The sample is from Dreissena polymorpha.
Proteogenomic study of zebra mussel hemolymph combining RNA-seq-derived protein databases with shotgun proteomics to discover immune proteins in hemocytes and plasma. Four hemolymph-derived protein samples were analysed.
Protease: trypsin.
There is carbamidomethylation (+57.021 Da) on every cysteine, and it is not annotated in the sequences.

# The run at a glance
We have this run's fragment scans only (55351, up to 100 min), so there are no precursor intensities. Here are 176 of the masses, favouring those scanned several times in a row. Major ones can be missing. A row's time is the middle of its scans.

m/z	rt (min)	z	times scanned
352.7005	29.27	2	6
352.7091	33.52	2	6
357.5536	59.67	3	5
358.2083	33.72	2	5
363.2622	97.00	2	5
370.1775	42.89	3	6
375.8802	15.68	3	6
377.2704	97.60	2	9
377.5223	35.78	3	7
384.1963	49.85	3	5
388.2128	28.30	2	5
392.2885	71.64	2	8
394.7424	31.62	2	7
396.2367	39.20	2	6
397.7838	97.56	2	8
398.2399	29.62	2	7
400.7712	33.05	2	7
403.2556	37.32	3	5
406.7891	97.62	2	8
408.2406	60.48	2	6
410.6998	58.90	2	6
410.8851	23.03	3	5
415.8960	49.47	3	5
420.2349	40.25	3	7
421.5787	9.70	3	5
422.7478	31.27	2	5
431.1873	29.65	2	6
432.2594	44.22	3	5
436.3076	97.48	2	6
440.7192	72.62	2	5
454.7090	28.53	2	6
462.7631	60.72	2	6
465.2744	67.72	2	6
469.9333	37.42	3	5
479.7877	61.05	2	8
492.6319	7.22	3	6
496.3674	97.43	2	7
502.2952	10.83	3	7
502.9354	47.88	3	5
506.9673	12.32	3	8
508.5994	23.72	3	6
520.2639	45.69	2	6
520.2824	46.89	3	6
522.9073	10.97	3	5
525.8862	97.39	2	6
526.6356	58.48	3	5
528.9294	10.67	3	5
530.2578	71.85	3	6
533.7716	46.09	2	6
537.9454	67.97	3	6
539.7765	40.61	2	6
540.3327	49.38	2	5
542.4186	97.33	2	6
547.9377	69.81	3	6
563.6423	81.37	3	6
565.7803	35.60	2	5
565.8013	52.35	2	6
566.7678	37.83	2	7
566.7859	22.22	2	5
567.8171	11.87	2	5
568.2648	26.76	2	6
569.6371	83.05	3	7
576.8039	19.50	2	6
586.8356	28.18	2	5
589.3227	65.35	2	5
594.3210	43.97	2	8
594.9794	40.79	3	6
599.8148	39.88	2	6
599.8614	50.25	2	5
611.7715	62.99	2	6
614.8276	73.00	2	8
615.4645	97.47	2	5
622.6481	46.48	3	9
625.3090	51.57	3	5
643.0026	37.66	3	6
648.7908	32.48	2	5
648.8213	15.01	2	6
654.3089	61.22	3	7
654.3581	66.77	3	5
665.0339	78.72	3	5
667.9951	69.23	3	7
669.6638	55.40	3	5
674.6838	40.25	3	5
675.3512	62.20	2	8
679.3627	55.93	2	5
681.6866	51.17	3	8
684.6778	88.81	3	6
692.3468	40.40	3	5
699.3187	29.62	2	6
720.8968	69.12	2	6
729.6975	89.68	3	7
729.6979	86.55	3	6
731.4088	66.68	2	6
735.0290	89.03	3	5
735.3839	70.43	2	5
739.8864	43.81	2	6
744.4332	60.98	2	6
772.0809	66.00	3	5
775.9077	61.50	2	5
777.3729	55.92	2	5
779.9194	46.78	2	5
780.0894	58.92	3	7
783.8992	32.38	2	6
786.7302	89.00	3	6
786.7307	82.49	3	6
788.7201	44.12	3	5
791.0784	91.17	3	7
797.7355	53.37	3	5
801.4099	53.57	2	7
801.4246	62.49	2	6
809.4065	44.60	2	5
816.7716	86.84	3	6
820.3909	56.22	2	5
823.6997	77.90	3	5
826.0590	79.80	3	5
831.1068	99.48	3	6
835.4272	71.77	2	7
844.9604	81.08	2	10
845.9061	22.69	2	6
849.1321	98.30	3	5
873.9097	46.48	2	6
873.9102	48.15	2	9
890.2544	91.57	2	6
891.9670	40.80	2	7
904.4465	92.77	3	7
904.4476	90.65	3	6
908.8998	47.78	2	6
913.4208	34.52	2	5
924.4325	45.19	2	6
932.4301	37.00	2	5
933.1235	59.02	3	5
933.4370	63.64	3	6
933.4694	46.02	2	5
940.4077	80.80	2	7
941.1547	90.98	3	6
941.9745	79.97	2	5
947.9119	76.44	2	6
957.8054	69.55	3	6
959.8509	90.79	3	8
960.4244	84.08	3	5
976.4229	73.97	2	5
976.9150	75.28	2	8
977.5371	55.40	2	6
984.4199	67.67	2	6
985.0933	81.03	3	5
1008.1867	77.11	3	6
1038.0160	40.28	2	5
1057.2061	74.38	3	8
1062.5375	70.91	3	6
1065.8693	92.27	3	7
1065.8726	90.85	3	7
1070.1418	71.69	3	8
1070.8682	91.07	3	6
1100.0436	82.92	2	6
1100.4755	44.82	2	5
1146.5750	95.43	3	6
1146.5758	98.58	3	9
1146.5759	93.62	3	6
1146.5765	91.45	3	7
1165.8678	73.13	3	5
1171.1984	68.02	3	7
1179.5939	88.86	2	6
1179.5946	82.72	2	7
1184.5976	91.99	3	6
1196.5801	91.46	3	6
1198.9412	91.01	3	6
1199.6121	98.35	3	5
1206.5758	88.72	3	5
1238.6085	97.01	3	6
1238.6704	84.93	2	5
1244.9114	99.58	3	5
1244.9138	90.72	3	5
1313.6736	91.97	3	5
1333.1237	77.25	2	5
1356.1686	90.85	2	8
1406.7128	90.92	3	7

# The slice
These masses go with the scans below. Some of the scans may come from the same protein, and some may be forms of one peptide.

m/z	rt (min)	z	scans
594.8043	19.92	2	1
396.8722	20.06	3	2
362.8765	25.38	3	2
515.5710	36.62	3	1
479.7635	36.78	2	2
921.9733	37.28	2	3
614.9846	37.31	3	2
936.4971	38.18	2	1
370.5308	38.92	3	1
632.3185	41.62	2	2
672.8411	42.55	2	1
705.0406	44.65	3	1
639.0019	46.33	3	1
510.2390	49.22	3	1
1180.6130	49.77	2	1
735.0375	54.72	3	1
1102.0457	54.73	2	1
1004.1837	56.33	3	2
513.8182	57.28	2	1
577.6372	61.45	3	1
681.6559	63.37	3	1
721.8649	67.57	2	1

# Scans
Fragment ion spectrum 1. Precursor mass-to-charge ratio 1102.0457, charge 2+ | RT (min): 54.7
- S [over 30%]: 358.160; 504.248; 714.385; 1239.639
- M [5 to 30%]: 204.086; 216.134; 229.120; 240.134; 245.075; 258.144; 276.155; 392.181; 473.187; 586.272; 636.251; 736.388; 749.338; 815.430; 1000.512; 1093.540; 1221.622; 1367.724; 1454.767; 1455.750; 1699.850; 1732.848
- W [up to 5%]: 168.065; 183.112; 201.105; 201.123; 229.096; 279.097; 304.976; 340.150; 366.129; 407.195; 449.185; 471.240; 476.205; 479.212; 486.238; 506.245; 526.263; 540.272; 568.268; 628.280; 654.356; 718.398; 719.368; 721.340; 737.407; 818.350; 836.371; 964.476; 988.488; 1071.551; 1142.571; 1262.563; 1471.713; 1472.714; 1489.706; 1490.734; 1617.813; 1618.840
Peak labels: 504.248 [y4], 1239.639 [y12], 358.160 [b3], 714.385 [y6], 229.120 [b2], 586.272 [b5], 1454.767 [y14], 276.155 [y2], 815.430 [y7], 1699.850 [b16], 258.144 [y2-H2O], 473.187 [int(DEID)], 216.134 [int(SK)], 1000.512 [y9], 1093.540 [p-NH3++], 749.338 [b6], 1221.622 [y12-H2O], 1367.724 [y13], 1732.848 [y16], 245.075 [int(DE)], 392.181 [int(IDY)], 240.134 [int(PAA)], 526.263 [int(PAAGQT)], 1142.571 [y11], 340.150 [b3-H2O], 1071.551 [y10], 1489.706 [b14], 568.268 [b5-H2O], 836.371 [b7], 201.123 [a2], 486.238 [y4-H2O], 1617.813 [y15], 471.240 [b4], 1472.714 [b14-H2O M+1], 366.129 [int(DYS)], 719.368 [y14-NH3++], 721.340 [a6], 818.350 [b7-H2O], 1471.713 [b14-H2O], 407.195 [y3], 479.212 [int(IDYS)], 279.097 [int(DY)]
Sequences that fit: {"LDEIDYSKPAAGQTPLPMEK": 0.90}
From: succinate dehydrogenase (DPMN_021450, A0A9D4NM66)

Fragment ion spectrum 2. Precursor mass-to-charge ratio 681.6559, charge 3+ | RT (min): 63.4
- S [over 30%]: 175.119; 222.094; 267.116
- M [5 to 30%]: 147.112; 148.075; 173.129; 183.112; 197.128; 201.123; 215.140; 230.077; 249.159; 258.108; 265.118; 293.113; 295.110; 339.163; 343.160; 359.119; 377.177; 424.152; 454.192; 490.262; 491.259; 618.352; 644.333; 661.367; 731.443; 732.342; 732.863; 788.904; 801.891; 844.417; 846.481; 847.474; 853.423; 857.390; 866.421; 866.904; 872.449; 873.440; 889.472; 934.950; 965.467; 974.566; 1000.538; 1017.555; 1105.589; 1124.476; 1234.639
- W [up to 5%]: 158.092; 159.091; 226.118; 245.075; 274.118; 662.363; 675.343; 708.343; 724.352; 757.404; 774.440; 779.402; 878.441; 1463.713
Peak labels: none made
Sequences that fit: no peptide assigned

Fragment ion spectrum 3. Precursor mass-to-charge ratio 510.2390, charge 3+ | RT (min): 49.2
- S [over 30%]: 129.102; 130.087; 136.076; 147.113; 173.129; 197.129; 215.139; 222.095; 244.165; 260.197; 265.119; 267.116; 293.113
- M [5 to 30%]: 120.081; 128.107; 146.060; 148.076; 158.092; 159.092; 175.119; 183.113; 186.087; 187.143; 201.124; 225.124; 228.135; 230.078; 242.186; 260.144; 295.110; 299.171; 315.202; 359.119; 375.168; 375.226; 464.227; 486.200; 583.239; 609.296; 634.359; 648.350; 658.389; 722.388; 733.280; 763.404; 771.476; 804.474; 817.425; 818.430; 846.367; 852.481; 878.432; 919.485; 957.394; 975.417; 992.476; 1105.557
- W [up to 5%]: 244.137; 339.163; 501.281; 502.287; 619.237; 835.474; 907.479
Peak labels: 267.116 [a2], 129.102 [y1-H2O], 136.076 [imm Y], 260.197 [y2], 147.113 [y1], 130.087 [y1-NH3], 992.476 [y8], 878.432 [y7], 634.359 [y5], 359.119 [int(NDE)], 375.226 [y3], 1105.557 [y9], 375.168 [int(MKD)], 242.186 [y2-H2O], 609.296 [y10-NH3++], 295.110 [b2], 763.404 [y6]
Sequences that fit: {"MYELNDEMKDIK": 0.99}
From: succinate dehydrogenase (DPMN_021450, A0A9D4NM66)

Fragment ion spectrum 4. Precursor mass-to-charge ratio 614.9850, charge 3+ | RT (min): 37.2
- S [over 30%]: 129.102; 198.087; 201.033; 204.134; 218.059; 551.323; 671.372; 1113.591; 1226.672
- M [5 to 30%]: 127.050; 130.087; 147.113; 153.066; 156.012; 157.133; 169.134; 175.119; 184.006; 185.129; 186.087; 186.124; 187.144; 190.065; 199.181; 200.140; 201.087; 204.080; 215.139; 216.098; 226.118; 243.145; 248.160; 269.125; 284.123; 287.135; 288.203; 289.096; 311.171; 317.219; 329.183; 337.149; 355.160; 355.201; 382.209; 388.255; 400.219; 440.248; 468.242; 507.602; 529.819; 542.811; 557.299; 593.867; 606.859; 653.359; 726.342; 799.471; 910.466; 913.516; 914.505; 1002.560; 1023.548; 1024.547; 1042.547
Peak labels: 671.372 [y7], 129.102 [y1-H2O], 1113.591 [y11], 218.059 [b2], 204.134 [y2], 1226.672 [y12], 287.135 [int(ANT)], 269.125 [int(ANT-H2O)], 190.065 [a2], 913.516 [y9], 355.160 [int(PGEA)], 557.299 [y11++], 1042.547 [y10], 311.171 [int(NTI-H2O)], 147.113 [y1], 388.255 [y4], 317.219 [y3], 468.242 [int(PGEAI)], 400.219 [int(ANTI)], 329.183 [int(NTI)], 799.471 [y8], 284.123 [int(PGE)], 186.124 [y2-H2O], 1024.547 [y10-H2O], 653.359 [y7-H2O], 289.096 [b3], 130.087 [y1-NH3]
Sequences that fit: {"GCANTIIAENKPGEAIGK": 0.99}
From: succinate dehydrogenase (DPMN_021450, A0A9D4NM66)

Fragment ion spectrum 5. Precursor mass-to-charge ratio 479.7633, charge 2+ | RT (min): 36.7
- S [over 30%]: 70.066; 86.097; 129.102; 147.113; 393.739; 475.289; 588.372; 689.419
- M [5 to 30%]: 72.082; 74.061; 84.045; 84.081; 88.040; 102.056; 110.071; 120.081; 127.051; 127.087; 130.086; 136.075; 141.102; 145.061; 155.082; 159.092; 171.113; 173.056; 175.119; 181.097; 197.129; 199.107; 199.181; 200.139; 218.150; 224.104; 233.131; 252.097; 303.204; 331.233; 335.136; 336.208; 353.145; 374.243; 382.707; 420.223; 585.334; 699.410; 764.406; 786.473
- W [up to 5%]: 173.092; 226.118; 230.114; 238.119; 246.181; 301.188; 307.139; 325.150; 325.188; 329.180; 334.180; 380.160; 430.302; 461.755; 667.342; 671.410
Peak labels: 70.066 [imm P], 86.097 [imm L/I], 689.419 [y7], 129.102 [y1-H2O], 475.289 [y5], 588.372 [y6], 147.113 [y1], 393.739 [y8++], 84.081 [imm K-NH3], 171.113 [int(PT-CO)], 130.086 [y1-NH3], 127.087 [int(GP-CO)], 145.061 [a2], 72.082 [imm V], 374.243 [y4], 303.204 [y3], 88.040 [a1], 199.107 [int(PT)], 353.145 [b4-H2O], 336.208 [y7-H2O++], 155.082 [int(GP)], 181.097 [int(PT-H2O)], 74.061 [imm T], 786.473 [y8], 252.097 [b3-H2O], 173.056 [b2], 230.114 [int(TAG)], 671.410 [y7-H2O], 246.181 [y2], 173.092 [int(TA)], 329.180 [int(TAGV)]
Sequences that fit: {"DGPTLTAGVK": 0.99}
From: succinate dehydrogenase (DPMN_021450, A0A9D4NM66)

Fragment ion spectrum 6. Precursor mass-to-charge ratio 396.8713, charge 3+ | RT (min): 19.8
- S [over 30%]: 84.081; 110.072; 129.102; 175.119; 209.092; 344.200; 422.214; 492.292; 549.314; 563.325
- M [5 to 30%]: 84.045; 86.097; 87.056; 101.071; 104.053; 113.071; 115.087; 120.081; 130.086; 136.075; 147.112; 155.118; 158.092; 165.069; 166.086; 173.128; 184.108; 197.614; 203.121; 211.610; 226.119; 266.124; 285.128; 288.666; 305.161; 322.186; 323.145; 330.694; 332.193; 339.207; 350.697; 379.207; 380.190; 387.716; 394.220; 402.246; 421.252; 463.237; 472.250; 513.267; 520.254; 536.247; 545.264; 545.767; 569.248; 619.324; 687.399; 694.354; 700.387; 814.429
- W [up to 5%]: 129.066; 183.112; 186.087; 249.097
Peak labels: 110.072 [imm H], 563.325 [y5], 175.119 [y1], 492.292 [y4], 120.081 [imm F], 700.387 [y6], 463.237 [y8-NH3++], 513.267 [y9-CH4SO++], 323.145 [int(NHA)], 350.697 [y6++], 104.053 [imm M], 101.071 [imm Q], 84.045 [imm Q-NH3], 421.252 [y3], 814.429 [y7], 305.161 [y2-NH3], 322.186 [y2], 545.767 [y9++ M+1], 545.264 [y9++], 158.092 [y1-NH3], 379.207 [int(HAAV)], 87.056 [imm N], 183.112 [b2-CH4SO]
Sequences that fit: {"VM(ox)QNHAAVFR": 0.99}
From: succinate dehydrogenase (DPMN_021450, A0A9D4NM66)

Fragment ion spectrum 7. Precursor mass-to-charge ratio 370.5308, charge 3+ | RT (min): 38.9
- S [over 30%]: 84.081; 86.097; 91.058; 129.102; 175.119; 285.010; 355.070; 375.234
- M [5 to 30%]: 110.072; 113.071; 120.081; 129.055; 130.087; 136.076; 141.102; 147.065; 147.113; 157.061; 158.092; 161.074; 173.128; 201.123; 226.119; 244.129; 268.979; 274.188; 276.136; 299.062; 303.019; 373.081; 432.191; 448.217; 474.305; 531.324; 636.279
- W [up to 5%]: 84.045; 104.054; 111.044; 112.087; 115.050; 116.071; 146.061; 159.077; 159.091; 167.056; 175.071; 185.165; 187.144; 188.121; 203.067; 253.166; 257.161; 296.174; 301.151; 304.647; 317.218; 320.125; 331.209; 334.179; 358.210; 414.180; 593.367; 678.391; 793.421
Peak labels: 375.234 [y3], 175.119 [y1], 84.081 [imm K-NH3], 120.081 [imm F], 274.188 [y2], 636.279 [b6], 161.074 [a2], 531.324 [y5], 474.305 [y4], 448.217 [int(KDFG)], 158.092 [y1-NH3], 432.191 [b4], 257.161 [y2-NH3], 678.391 [y6], 414.180 [b4-H2O], 188.121 [y3++], 112.087 [imm R-NH3], 104.054 [imm M], 320.125 [int(DFG)], 358.210 [y3-NH3], 793.421 [y7]
Sequences that fit: {"GMKDFGVTVR": 0.99}
From: Adenosine deaminase (DPMN_046898, A0A9D4HYM2)

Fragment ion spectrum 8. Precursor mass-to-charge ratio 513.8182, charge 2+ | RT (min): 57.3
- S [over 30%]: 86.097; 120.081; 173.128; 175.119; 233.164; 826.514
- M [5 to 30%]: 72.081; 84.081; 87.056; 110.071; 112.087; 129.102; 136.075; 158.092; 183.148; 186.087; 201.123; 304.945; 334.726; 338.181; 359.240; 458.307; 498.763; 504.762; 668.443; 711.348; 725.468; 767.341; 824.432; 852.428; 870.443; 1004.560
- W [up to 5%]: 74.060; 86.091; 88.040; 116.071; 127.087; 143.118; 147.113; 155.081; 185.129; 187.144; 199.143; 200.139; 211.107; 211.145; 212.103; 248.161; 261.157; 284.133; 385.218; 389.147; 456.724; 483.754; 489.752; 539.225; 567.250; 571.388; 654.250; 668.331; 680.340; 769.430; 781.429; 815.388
Peak labels: 86.097 [imm L/I], 173.128 [a2], 175.119 [y1], 826.514 [y8], 725.468 [y7], 668.443 [y6], 201.123 [b2], 72.081 [imm V], 158.092 [y1-NH3], 334.726 [y6++], 183.148 [int(PI-CO)], 458.307 [y4], 112.087 [imm R-NH3], 359.240 [y3], 74.060 [imm T], 211.145 [int(PI)], 127.087 [int(GP-CO)], 571.388 [y5], 185.129 [int(LA)], 155.081 [int(GP)]
Sequences that fit: {"SLTGPIVLAR": 0.99}
From: Uncharacterized protein (DPMN_151092, A0A9D4J2N0)

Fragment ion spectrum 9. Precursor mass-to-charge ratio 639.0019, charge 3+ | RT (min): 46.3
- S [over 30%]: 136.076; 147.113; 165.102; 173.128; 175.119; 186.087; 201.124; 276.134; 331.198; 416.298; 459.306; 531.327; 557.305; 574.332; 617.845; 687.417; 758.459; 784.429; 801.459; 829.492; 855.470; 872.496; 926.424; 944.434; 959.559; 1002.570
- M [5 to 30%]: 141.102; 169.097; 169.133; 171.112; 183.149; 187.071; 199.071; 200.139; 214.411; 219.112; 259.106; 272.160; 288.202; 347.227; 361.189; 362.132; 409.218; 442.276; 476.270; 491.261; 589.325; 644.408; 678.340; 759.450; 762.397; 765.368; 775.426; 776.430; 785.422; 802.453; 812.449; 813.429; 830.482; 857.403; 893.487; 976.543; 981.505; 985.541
Peak labels: 175.119 [y1], 574.332 [y4], 872.496 [y7], 801.459 [y6], 855.470 [y7-NH3], 944.434 [b9], 926.424 [b9-H2O], 557.305 [y4-NH3], 687.417 [y5], 784.429 [y6-NH3], 459.306 [y3], 288.202 [y2], 442.276 [y3-NH3], 857.403 [b8]
Sequences that fit: {"VKENAGEESVANLDK(carb)LR": 0.90}
From: succinate dehydrogenase (DPMN_021450, A0A9D4NM66)

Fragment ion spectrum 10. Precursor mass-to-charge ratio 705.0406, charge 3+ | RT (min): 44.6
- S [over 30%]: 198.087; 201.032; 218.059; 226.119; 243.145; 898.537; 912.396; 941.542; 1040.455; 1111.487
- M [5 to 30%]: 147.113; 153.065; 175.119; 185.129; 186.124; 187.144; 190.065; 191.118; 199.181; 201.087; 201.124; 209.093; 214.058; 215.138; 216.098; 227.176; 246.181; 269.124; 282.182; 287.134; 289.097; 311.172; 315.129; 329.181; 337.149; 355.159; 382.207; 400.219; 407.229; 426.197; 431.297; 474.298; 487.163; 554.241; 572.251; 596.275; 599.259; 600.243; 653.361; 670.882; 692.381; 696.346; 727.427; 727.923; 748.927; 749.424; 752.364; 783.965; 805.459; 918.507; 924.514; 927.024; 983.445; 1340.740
Peak labels: 941.542 [y9], 218.059 [b2], 924.514 [y9-NH3], 749.424 [y14++ M+1], 287.134 [int(ANT)], 147.113 [y1], 748.927 [y14++], 289.097 [b3], 311.172 [int(NTI-H2O)], 190.065 [a2], 269.124 [int(ANT-H2O)], 474.298 [y4], 246.181 [y2], 692.381 [y13++], 315.129 [int(AEN)], 600.243 [b6-NH3], 805.459 [y15++], 355.159 [int(PGEA)], 329.181 [int(NTI)], 487.163 [b5-NH3], 400.219 [int(ANTI)], 599.259 [b6-H2O]
Sequences that fit: {"GCANTIIAENKPGEAIGK(carb)VK": 0.20, "GCANTIIAENK(carb)PGEAIGKVK": 0.10}
From: succinate dehydrogenase (DPMN_021450, A0A9D4NM66), if the peptide is right

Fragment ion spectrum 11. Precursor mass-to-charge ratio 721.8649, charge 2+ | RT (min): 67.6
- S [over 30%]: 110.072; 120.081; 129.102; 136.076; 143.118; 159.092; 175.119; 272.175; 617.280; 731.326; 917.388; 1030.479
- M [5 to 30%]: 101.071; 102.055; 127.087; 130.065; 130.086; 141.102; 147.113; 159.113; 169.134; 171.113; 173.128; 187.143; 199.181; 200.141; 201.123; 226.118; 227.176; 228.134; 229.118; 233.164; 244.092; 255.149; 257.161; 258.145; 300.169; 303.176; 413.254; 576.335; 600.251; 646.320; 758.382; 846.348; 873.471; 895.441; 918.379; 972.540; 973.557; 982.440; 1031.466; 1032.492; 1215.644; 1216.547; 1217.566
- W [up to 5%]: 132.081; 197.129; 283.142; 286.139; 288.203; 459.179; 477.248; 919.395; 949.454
Peak labels: 159.092 [imm W], 917.388 [y8], 731.326 [y6], 1030.479 [y9], 617.280 [y5], 175.119 [y1], 199.181 [a2], 1216.547 [y10], 227.176 [b2], 846.348 [y7], 413.254 [b3], 600.251 [y5-NH3]
Sequences that fit: {"ILWLADNPCANR": 0.99}
From: Uncharacterized protein (DPMN_151092, A0A9D4J2N0)

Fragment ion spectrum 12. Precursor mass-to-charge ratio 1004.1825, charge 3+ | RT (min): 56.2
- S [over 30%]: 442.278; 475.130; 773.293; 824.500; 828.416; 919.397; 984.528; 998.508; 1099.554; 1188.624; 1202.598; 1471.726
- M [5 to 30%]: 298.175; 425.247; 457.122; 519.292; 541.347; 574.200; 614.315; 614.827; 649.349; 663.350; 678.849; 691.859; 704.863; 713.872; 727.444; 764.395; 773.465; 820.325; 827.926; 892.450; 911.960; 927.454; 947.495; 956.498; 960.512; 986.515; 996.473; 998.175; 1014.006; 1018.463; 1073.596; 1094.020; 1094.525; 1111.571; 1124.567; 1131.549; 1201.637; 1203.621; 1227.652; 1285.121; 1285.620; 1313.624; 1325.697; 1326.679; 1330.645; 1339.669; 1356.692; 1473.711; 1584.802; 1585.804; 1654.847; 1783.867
Peak labels: 824.500 [y8], 1188.624 [b10], 984.528 [y9], 1099.554 [y10], 442.278 [y4], 998.508 [p-NH3+++], 1471.726 [y13], 827.926 [b14++], 1227.652 [y11], 1356.692 [y12], 1654.847 [b14], 713.872 [b12++], 1094.525 [b18++ M+1], 663.350 [b11++], 1325.697 [b11], 1014.006 [b17++], 704.863 [b12-H2O++], 956.498 [b16++], 911.960 [y16++], 541.347 [y5], 1073.596 [b9], 678.849 [y12++], 998.175 [p-H2O+++], 1285.620 [b22++ M+1], 892.450 [b15++], 764.395 [b6], 425.247 [y4-NH3], 1585.804 [y14 M+1], 1094.020 [b18++], 947.495 [b16-H2O++], 298.175 [b3-H2O], 727.444 [y7], 960.512 [b8], 1584.802 [y14], 1783.867 [b15], 1339.669 [y12-NH3], 1285.121 [b22++]
Sequences that fit: {"TTLEYRPVIDHTLDEKDCPSVVPAVR": 0.99}
From: succinate dehydrogenase (DPMN_021450, A0A9D4NM66)

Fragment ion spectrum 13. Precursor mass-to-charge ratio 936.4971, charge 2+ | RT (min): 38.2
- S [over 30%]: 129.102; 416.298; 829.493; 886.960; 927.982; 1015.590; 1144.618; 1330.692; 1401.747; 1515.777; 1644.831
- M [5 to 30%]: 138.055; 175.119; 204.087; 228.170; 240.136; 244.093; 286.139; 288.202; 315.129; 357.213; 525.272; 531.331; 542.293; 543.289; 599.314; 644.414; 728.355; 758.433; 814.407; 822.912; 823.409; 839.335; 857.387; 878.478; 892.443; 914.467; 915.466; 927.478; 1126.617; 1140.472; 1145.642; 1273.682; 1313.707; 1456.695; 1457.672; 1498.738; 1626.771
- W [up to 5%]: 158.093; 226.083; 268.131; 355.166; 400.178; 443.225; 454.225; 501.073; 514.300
Compared with scan 9, the neutral mass is about 43.00 Da lighter. The peaks in common include scan 9's b8, y1 and y2. Moved by the same mass: scan 9's y3 to 416.298, y4 to 531.331, y5 to 644.414, y7 to 829.493.
Peak labels: 1330.692 [y12], 416.298 [y3], 829.493 [y7], 1015.590 [y9], 1515.777 [y14], 1144.618 [y10], 927.982 [p-NH3++], 1644.831 [y15], 1401.747 [y13], 886.960 [y16++], 175.119 [y1], 228.170 [b2], 357.213 [b3], 1273.682 [y11], 927.478 [p-H2O++], 823.409 [y15++ M+1], 531.331 [y4], 822.912 [y15++], 728.355 [b7], 1456.695 [b14], 857.387 [b8], 644.414 [y5], 525.272 [b5-NH3], 814.407 [y15-NH3++], 542.293 [b5], 315.129 [int(ENA)], 288.202 [y2], 1498.738 [y14-NH3], 599.314 [b6], 1126.617 [y10-H2O], 244.093 [int(EN)], 454.225 [b4-NH3], 514.300 [y4-NH3], 158.093 [y1-NH3], 443.225 [int(KENA)], 226.083 [int(EN-H2O)]
Sequences that fit: {"VKENAGEESVANLDKLR": 0.99}
From: succinate dehydrogenase (DPMN_021450, A0A9D4NM66)

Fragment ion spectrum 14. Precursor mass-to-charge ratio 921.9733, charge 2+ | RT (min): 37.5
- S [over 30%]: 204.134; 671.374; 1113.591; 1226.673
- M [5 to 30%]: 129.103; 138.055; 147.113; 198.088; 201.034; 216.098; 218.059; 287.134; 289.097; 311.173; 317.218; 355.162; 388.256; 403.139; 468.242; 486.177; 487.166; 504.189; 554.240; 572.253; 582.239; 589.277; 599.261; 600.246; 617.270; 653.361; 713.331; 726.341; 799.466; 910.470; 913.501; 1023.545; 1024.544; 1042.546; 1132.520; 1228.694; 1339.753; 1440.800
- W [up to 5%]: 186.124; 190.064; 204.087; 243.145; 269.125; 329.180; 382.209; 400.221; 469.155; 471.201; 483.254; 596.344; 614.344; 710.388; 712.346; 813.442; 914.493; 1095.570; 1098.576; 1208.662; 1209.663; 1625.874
The same neutral mass as scan 4, in a different charge state and at about the same time. Recurring here: scan 4's y3, y4, y7, y8, y9, y10, y11 and y12.
Peak labels: 671.374 [y7], 1113.591 [y11], 1226.673 [y12], 204.134 [y2], 218.059 [b2], 1042.546 [y10], 600.246 [b6-NH3], 1339.753 [y13], 913.501 [y9], 599.261 [b6-H2O], 198.088 [int(NT-H2O)], 504.189 [b5], 355.162 [int(PGEA)], 486.177 [b5-H2O], 468.242 [int(PGEAI)], 129.103 [y1-H2O], 799.466 [y8], 1024.544 [y10-H2O], 289.097 [b3], 388.256 [y4], 713.331 [b7-NH3], 617.270 [b6], 317.218 [y3], 1440.800 [y14], 653.361 [y7-H2O], 487.166 [b5-NH3], 216.098 [int(NT)], 147.113 [y1], 403.139 [b4], 287.134 [int(ANT)], 311.173 [int(NTI-H2O)], 589.277 [a6], 1209.663 [y12-NH3], 186.124 [y2-H2O], 269.125 [int(ANT-H2O)], 243.145 [int(NK)], 1095.570 [y11-H2O], 813.442 [y16++], 1208.662 [y12-H2O], 190.064 [a2], 400.221 [int(ANTI)], 329.180 [int(NTI)], 1625.874 [y16], 712.346 [b7-H2O]
Sequences that fit: {"GCANTIIAENKPGEAIGK": 0.99}
From: succinate dehydrogenase (DPMN_021450, A0A9D4NM66)

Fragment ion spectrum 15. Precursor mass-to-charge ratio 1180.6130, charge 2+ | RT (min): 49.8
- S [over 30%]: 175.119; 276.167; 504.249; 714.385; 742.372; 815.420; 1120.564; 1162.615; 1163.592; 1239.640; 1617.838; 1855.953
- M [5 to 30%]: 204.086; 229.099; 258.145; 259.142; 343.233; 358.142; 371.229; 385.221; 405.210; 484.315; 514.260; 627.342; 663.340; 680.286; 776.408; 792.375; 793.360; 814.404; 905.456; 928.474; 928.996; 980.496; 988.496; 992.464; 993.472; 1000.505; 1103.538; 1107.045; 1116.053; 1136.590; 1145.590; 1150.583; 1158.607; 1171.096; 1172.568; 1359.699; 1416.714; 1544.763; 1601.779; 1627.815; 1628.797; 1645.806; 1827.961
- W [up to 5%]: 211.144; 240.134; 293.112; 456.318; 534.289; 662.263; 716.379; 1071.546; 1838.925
Peak labels: 504.249 [y4], 742.372 [b6], 1120.564 [b9], 714.385 [y6], 815.420 [y7], 1239.640 [y12], 1617.838 [y15], 1855.953 [b17], 385.221 [b3], 1827.961 [a17], 358.142 [int(PME)], 1171.096 [p-H2O++], 1645.806 [b15], 258.145 [y2-H2O], 1107.045 [b20++], 1627.815 [b15-H2O], 1628.797 [b15-NH3], 928.474 [b17++], 1103.538 [b9-NH3], 1000.505 [y9], 1544.763 [b14], 1416.714 [b13], 627.342 [b5], 229.099 [int(PM)], 993.472 [b8 M+1], 514.260 [b4], 992.464 [b8], 1359.699 [b12], 814.404 [b15-H2O++], 240.134 [int(PAA)], 1838.925 [b17-NH3], 1071.546 [y10], 211.144 [int(PL)]
Sequences that fit: {"RLDEIDYSKPAAGQTPLPMEK picked at isotope +1": 0.90}
From: succinate dehydrogenase (DPMN_021450, A0A9D4NM66)

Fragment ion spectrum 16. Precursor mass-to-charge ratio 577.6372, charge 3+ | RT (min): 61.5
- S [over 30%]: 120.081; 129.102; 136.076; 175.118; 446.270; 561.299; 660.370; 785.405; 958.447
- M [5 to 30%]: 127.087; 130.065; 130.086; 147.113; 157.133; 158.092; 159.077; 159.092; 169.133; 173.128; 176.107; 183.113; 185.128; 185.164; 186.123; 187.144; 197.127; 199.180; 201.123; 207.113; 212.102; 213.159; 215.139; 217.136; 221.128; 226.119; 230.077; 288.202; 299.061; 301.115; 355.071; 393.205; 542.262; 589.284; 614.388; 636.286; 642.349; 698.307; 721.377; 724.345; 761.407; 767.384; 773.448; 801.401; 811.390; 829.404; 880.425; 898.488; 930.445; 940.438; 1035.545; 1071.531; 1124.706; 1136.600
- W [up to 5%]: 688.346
Peak labels: 561.299 [y5], 175.118 [y1], 958.447 [b8], 660.370 [y6], 446.270 [y4], 215.139 [a2], 940.438 [b8-H2O], 698.307 [b6-H2O], 773.448 [y7], 811.390 [b7-H2O], 158.092 [y1-NH3], 930.445 [a8], 829.404 [b7], 1071.531 [b9]
Sequences that fit: {"ELDRDSLEIVDTAVR": 0.90}
From: Uncharacterized protein (DPMN_151092, A0A9D4J2N0)

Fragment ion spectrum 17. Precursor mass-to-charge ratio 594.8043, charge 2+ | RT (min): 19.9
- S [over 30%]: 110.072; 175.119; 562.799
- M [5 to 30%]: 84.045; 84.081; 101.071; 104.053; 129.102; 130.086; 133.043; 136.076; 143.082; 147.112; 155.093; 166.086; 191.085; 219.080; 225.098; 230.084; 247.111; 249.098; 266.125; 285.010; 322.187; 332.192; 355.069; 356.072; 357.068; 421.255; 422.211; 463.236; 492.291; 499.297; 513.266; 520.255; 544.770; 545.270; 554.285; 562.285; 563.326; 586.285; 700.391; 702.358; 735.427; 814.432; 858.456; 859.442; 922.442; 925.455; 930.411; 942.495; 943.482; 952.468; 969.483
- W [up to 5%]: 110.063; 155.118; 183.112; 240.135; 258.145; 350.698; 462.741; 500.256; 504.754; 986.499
The same neutral mass as scan 6, in a different charge state and at about the same time. Shared peaks include that scan's y2, y3, y4, y5, y6, y6++, y7 and y9++.
Peak labels: 110.072 [imm H], 175.119 [y1], 562.799 [p-CH4SO++], 563.326 [y5], 942.495 [y8], 700.391 [y6], 814.432 [y7], 463.236 [y8-NH3++], 513.266 [y9-CH4SO++], 492.291 [y4], 545.270 [y9++], 101.071 [imm Q], 84.045 [imm Q-NH3], 247.111 [b2], 322.187 [y2], 925.455 [y8-NH3], 104.053 [imm M], 586.285 [p-NH3++], 421.255 [y3], 183.112 [b2-CH4SO], 350.698 [y6++]
Sequences that fit: {"VM(ox)QNHAAVFR": 0.90}
From: succinate dehydrogenase (DPMN_021450, A0A9D4NM66)

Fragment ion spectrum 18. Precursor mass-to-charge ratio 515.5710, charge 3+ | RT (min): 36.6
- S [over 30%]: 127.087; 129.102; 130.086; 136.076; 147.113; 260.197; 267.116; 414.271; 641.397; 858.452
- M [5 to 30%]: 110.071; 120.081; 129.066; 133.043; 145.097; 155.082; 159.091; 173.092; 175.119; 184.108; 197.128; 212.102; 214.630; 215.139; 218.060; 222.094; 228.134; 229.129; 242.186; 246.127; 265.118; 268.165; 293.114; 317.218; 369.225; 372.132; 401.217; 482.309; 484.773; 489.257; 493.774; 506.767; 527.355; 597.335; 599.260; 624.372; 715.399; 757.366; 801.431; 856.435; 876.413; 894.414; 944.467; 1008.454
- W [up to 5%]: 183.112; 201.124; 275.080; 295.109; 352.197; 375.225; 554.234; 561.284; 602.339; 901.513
Compared with scan 3, the neutral mass is about 16.00 Da heavier. Recurring here: that scan's b2, y1, y2 and y3. Shifted by that mass: scan 3's y7 to 894.414, y8 to 1008.454.
Peak labels: 129.102 [y1-H2O], 147.113 [y1], 136.076 [imm Y], 267.116 [a2], 260.197 [y2], 130.086 [y1-NH3], 944.467 [y8-CH4SO], 876.413 [y7-H2O], 894.414 [y7], 1008.454 [y8], 242.186 [y2-H2O], 715.399 [y6-CH4SO], 561.284 [y9++], 375.225 [y3], 295.109 [b2]
Sequences that fit: {"MYELNDEM(ox)KDIK": 0.99}
From: succinate dehydrogenase (DPMN_021450, A0A9D4NM66)

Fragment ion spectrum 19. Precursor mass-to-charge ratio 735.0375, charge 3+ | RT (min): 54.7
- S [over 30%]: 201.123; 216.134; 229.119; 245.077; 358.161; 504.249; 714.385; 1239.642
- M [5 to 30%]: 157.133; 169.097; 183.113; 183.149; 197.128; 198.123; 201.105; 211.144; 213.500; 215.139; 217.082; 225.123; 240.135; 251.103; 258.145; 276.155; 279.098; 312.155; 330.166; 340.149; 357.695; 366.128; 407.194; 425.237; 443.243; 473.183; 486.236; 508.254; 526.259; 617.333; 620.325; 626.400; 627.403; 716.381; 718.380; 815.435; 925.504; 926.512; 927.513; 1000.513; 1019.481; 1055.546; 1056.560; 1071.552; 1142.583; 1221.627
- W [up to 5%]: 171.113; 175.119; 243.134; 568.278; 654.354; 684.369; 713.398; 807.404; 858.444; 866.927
The same neutral mass as scan 1, at another charge and at about the same time. Shared peaks include scan 1's y3, y4, y6, y7, y9, y10, y11 and y12.
Peak labels: 504.249 [y4], 229.119 [b2], 358.161 [b3], 1239.642 [y12], 714.385 [y6], 201.123 [a2], 216.134 [int(SK)], 245.077 [int(DE)], 815.435 [y7], 276.155 [y2], 215.139 [int(EI-CO)], 1000.513 [y9], 258.145 [y2-H2O], 340.149 [b3-H2O], 251.103 [int(YS)], 240.135 [int(PAA)], 1221.627 [y12-H2O], 1071.552 [y10], 620.325 [y12++], 330.166 [a3], 183.149 [int(PL-CO)], 279.098 [int(DY)], 526.259 [int(PAAGQT)], 617.333 [y5], 1142.583 [y11], 198.123 [int(SK-H2O)], 225.123 [int(EI-H2O)], 217.082 [int(DE-CO)], 407.194 [y3], 486.236 [y4-H2O], 357.695 [y6++], 211.144 [int(PL)], 169.097 [int(PA)], 366.128 [int(DYS)], 866.927 [y16++], 568.278 [int(PLPME)], 684.369 [y13++], 243.134 [int(EI)]
Sequences that fit: {"LDEIDYSKPAAGQTPLPMEK": 0.99}
From: succinate dehydrogenase (DPMN_021450, A0A9D4NM66)

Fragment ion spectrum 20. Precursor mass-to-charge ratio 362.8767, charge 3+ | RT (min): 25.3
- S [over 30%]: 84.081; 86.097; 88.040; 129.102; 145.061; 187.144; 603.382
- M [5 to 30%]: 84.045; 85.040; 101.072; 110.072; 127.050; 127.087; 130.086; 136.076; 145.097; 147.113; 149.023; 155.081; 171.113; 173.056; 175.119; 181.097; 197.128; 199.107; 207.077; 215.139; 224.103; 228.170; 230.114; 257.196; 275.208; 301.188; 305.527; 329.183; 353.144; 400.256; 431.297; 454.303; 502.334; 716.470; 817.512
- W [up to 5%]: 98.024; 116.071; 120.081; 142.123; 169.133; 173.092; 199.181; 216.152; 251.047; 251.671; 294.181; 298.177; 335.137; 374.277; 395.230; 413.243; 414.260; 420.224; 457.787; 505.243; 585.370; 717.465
Against scan 5, this peptide measures about 128.10 Da heavier. Recurring here: that scan's b2 and y1. Moved by the same mass: that scan's y2 to 374.277 (y3 here), y3 to 431.297 (y4 here), y4 to 502.334 (y5 here), y5 to 603.382 (y6 here), y6 to 716.470 (y7 here).
Peak labels: 129.102 [y1-H2O], 86.097 [imm L/I], 603.382 [y6], 84.081 [imm K-NH3], 145.061 [a2], 88.040 [a1], 431.297 [y4], 275.208 [y2], 502.334 [y5], 147.113 [y1], 305.527 [y9+++], 173.056 [b2], 130.086 [y1-NH3], 716.470 [y7], 817.512 [y8], 230.114 [int(TAG)], 353.144 [b4-H2O], 400.256 [y8-H2O++], 257.196 [y2-H2O], 329.183 [int(TAGV)], 216.152 [y4++], 251.671 [y5++], 374.277 [y3], 413.243 [int(PTLT)], 585.370 [y6-H2O], 457.787 [y9++]
Sequences that fit: {"DGPTLTAGVKK": 0.99}
From: succinate dehydrogenase (DPMN_021450, A0A9D4NM66)

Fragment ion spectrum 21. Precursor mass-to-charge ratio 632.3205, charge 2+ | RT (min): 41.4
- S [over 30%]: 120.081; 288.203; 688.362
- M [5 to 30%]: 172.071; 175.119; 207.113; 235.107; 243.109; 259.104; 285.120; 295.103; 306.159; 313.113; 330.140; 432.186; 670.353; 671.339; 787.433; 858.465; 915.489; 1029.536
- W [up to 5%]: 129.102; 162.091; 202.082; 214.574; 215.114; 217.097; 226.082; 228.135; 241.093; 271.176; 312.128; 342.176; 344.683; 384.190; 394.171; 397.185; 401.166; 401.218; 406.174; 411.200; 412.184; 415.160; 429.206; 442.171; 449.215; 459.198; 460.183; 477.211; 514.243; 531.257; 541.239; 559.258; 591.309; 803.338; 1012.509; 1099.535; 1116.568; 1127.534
Peak labels: 688.362 [y6], 288.203 [y2], 120.081 [imm F], 787.433 [y7], 243.109 [int(NGA)], 915.489 [y9], 175.119 [y1], 207.113 [a2], 1029.536 [y10], 330.140 [int(SNGA)], 858.465 [y8], 670.353 [y6-H2O], 671.339 [y6-NH3], 259.104 [int(SNG)], 172.071 [int(NG)], 235.107 [b2], 1116.568 [y11], 401.166 [int(PTSD)], 344.683 [y6++], 460.183 [b5-NH3], 591.309 [y5], 459.198 [b5-H2O], 228.135 [int(GAV)], 449.215 [a5], 406.174 [b4], 477.211 [b5], 202.082 [int(SN)], 1099.535 [y11-NH3], 217.097 [b2-H2O], 241.093 [int(SNG-H2O)], 342.176 [int(NGAV)], 271.176 [y2-NH3], 559.258 [b6-NH3], 1012.509 [y10-NH3]
Sequences that fit: {"FSNGAVPTSDLR": 0.99}
From: succinate dehydrogenase (DPMN_021450, A0A9D4NM66)

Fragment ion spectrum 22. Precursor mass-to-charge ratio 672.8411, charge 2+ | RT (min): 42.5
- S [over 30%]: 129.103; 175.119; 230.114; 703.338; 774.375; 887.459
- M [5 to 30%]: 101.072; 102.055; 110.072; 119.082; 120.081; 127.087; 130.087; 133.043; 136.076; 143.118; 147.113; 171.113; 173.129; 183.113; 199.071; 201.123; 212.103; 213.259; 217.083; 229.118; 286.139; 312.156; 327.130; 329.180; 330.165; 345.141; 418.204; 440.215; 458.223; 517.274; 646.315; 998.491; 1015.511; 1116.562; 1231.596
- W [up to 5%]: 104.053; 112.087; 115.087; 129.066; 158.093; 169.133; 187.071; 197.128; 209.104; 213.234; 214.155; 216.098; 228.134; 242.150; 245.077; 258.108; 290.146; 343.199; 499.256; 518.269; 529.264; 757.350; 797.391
Peak labels: 774.375 [y7], 703.338 [y6], 887.459 [y8], 175.119 [y1], 230.114 [int(TQ)], 229.118 [b2], 517.274 [y4], 345.141 [int(DTQ)], 458.223 [b4], 201.123 [a2], 327.130 [int(DTQ-H2O)], 101.072 [imm Q], 217.083 [int(DT)], 440.215 [b4-H2O], 998.491 [y9-NH3], 1116.562 [y10], 646.315 [y5], 1015.511 [y9], 212.103 [int(TQ-H2O)], 199.071 [int(DT-H2O)], 1231.596 [y11], 312.156 [b3-H2O], 418.204 [y3], 102.055 [imm E], 286.139 [int(GEV)], 330.165 [b3], 343.199 [int(TQL)], 258.108 [int(AGE)], 228.134 [int(VQ)], 158.093 [y1-NH3], 290.146 [y2], 242.150 [int(QL)], 187.071 [int(GE)], 757.350 [y7-NH3], 112.087 [imm R-NH3], 129.066 [int(AG)], 214.155 [int(QL-CO)]
Sequences that fit: {"IDTQLAGEVQDR": 0.99}
From: RH1 domain-containing protein (DPMN_107133, A0A9D4K6K6)

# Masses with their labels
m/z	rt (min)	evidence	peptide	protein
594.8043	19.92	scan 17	VM(ox)QNHAAVFR	succinate dehydrogenase (A0A9D4NM66)
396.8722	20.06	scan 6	VM(ox)QNHAAVFR	succinate dehydrogenase (A0A9D4NM66)
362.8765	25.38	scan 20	DGPTLTAGVKK	succinate dehydrogenase (A0A9D4NM66)
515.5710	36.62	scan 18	MYELNDEM(ox)KDIK	succinate dehydrogenase (A0A9D4NM66)
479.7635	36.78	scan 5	DGPTLTAGVK	succinate dehydrogenase (A0A9D4NM66)
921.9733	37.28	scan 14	GCANTIIAENKPGEAIGK	succinate dehydrogenase (A0A9D4NM66)
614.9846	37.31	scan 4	GCANTIIAENKPGEAIGK	succinate dehydrogenase (A0A9D4NM66)
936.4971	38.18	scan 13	VKENAGEESVANLDKLR	succinate dehydrogenase (A0A9D4NM66)
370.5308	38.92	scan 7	GMKDFGVTVR	Adenosine deaminase (A0A9D4HYM2)
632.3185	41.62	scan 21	FSNGAVPTSDLR	succinate dehydrogenase (A0A9D4NM66)
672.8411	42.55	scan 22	IDTQLAGEVQDR	RH1 domain-containing protein (A0A9D4K6K6)
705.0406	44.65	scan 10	GCANTIIAENKPGEAIGK(carb)VK (only a guess)	succinate dehydrogenase (A0A9D4NM66), if the peptide is right
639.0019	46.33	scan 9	VKENAGEESVANLDK(carb)LR	succinate dehydrogenase (A0A9D4NM66)
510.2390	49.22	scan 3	MYELNDEMKDIK	succinate dehydrogenase (A0A9D4NM66)
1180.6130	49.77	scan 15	RLDEIDYSKPAAGQTPLPMEK picked at isotope +1	succinate dehydrogenase (A0A9D4NM66)
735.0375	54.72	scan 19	LDEIDYSKPAAGQTPLPMEK	succinate dehydrogenase (A0A9D4NM66)
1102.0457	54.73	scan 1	LDEIDYSKPAAGQTPLPMEK	succinate dehydrogenase (A0A9D4NM66)
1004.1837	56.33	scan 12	TTLEYRPVIDHTLDEKDCPSVVPAVR	succinate dehydrogenase (A0A9D4NM66)
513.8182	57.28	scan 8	SLTGPIVLAR	Uncharacterized protein (A0A9D4J2N0)
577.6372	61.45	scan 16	ELDRDSLEIVDTAVR	Uncharacterized protein (A0A9D4J2N0)
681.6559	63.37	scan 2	unknown	-
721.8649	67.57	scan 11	ILWLADNPCANR	Uncharacterized protein (A0A9D4J2N0)

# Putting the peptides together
- Scans 1, 3, 4, 5, 6, 9, 12, 13, 14, 15, 17, 18, 19, 20 and 21: 10 peptides of succinate dehydrogenase (DPMN_021450, A0A9D4NM66). These scans cover residues 59-105, 111-143, 193-213 and 229-254 of its 256 residues. Scan 10 may belong here too.
- Scans 8, 11 and 16: 3 peptides of Uncharacterized protein (DPMN_151092, A0A9D4J2N0). These scans cover residues 33-42, 122-133 and 274-288 of its 294 residues.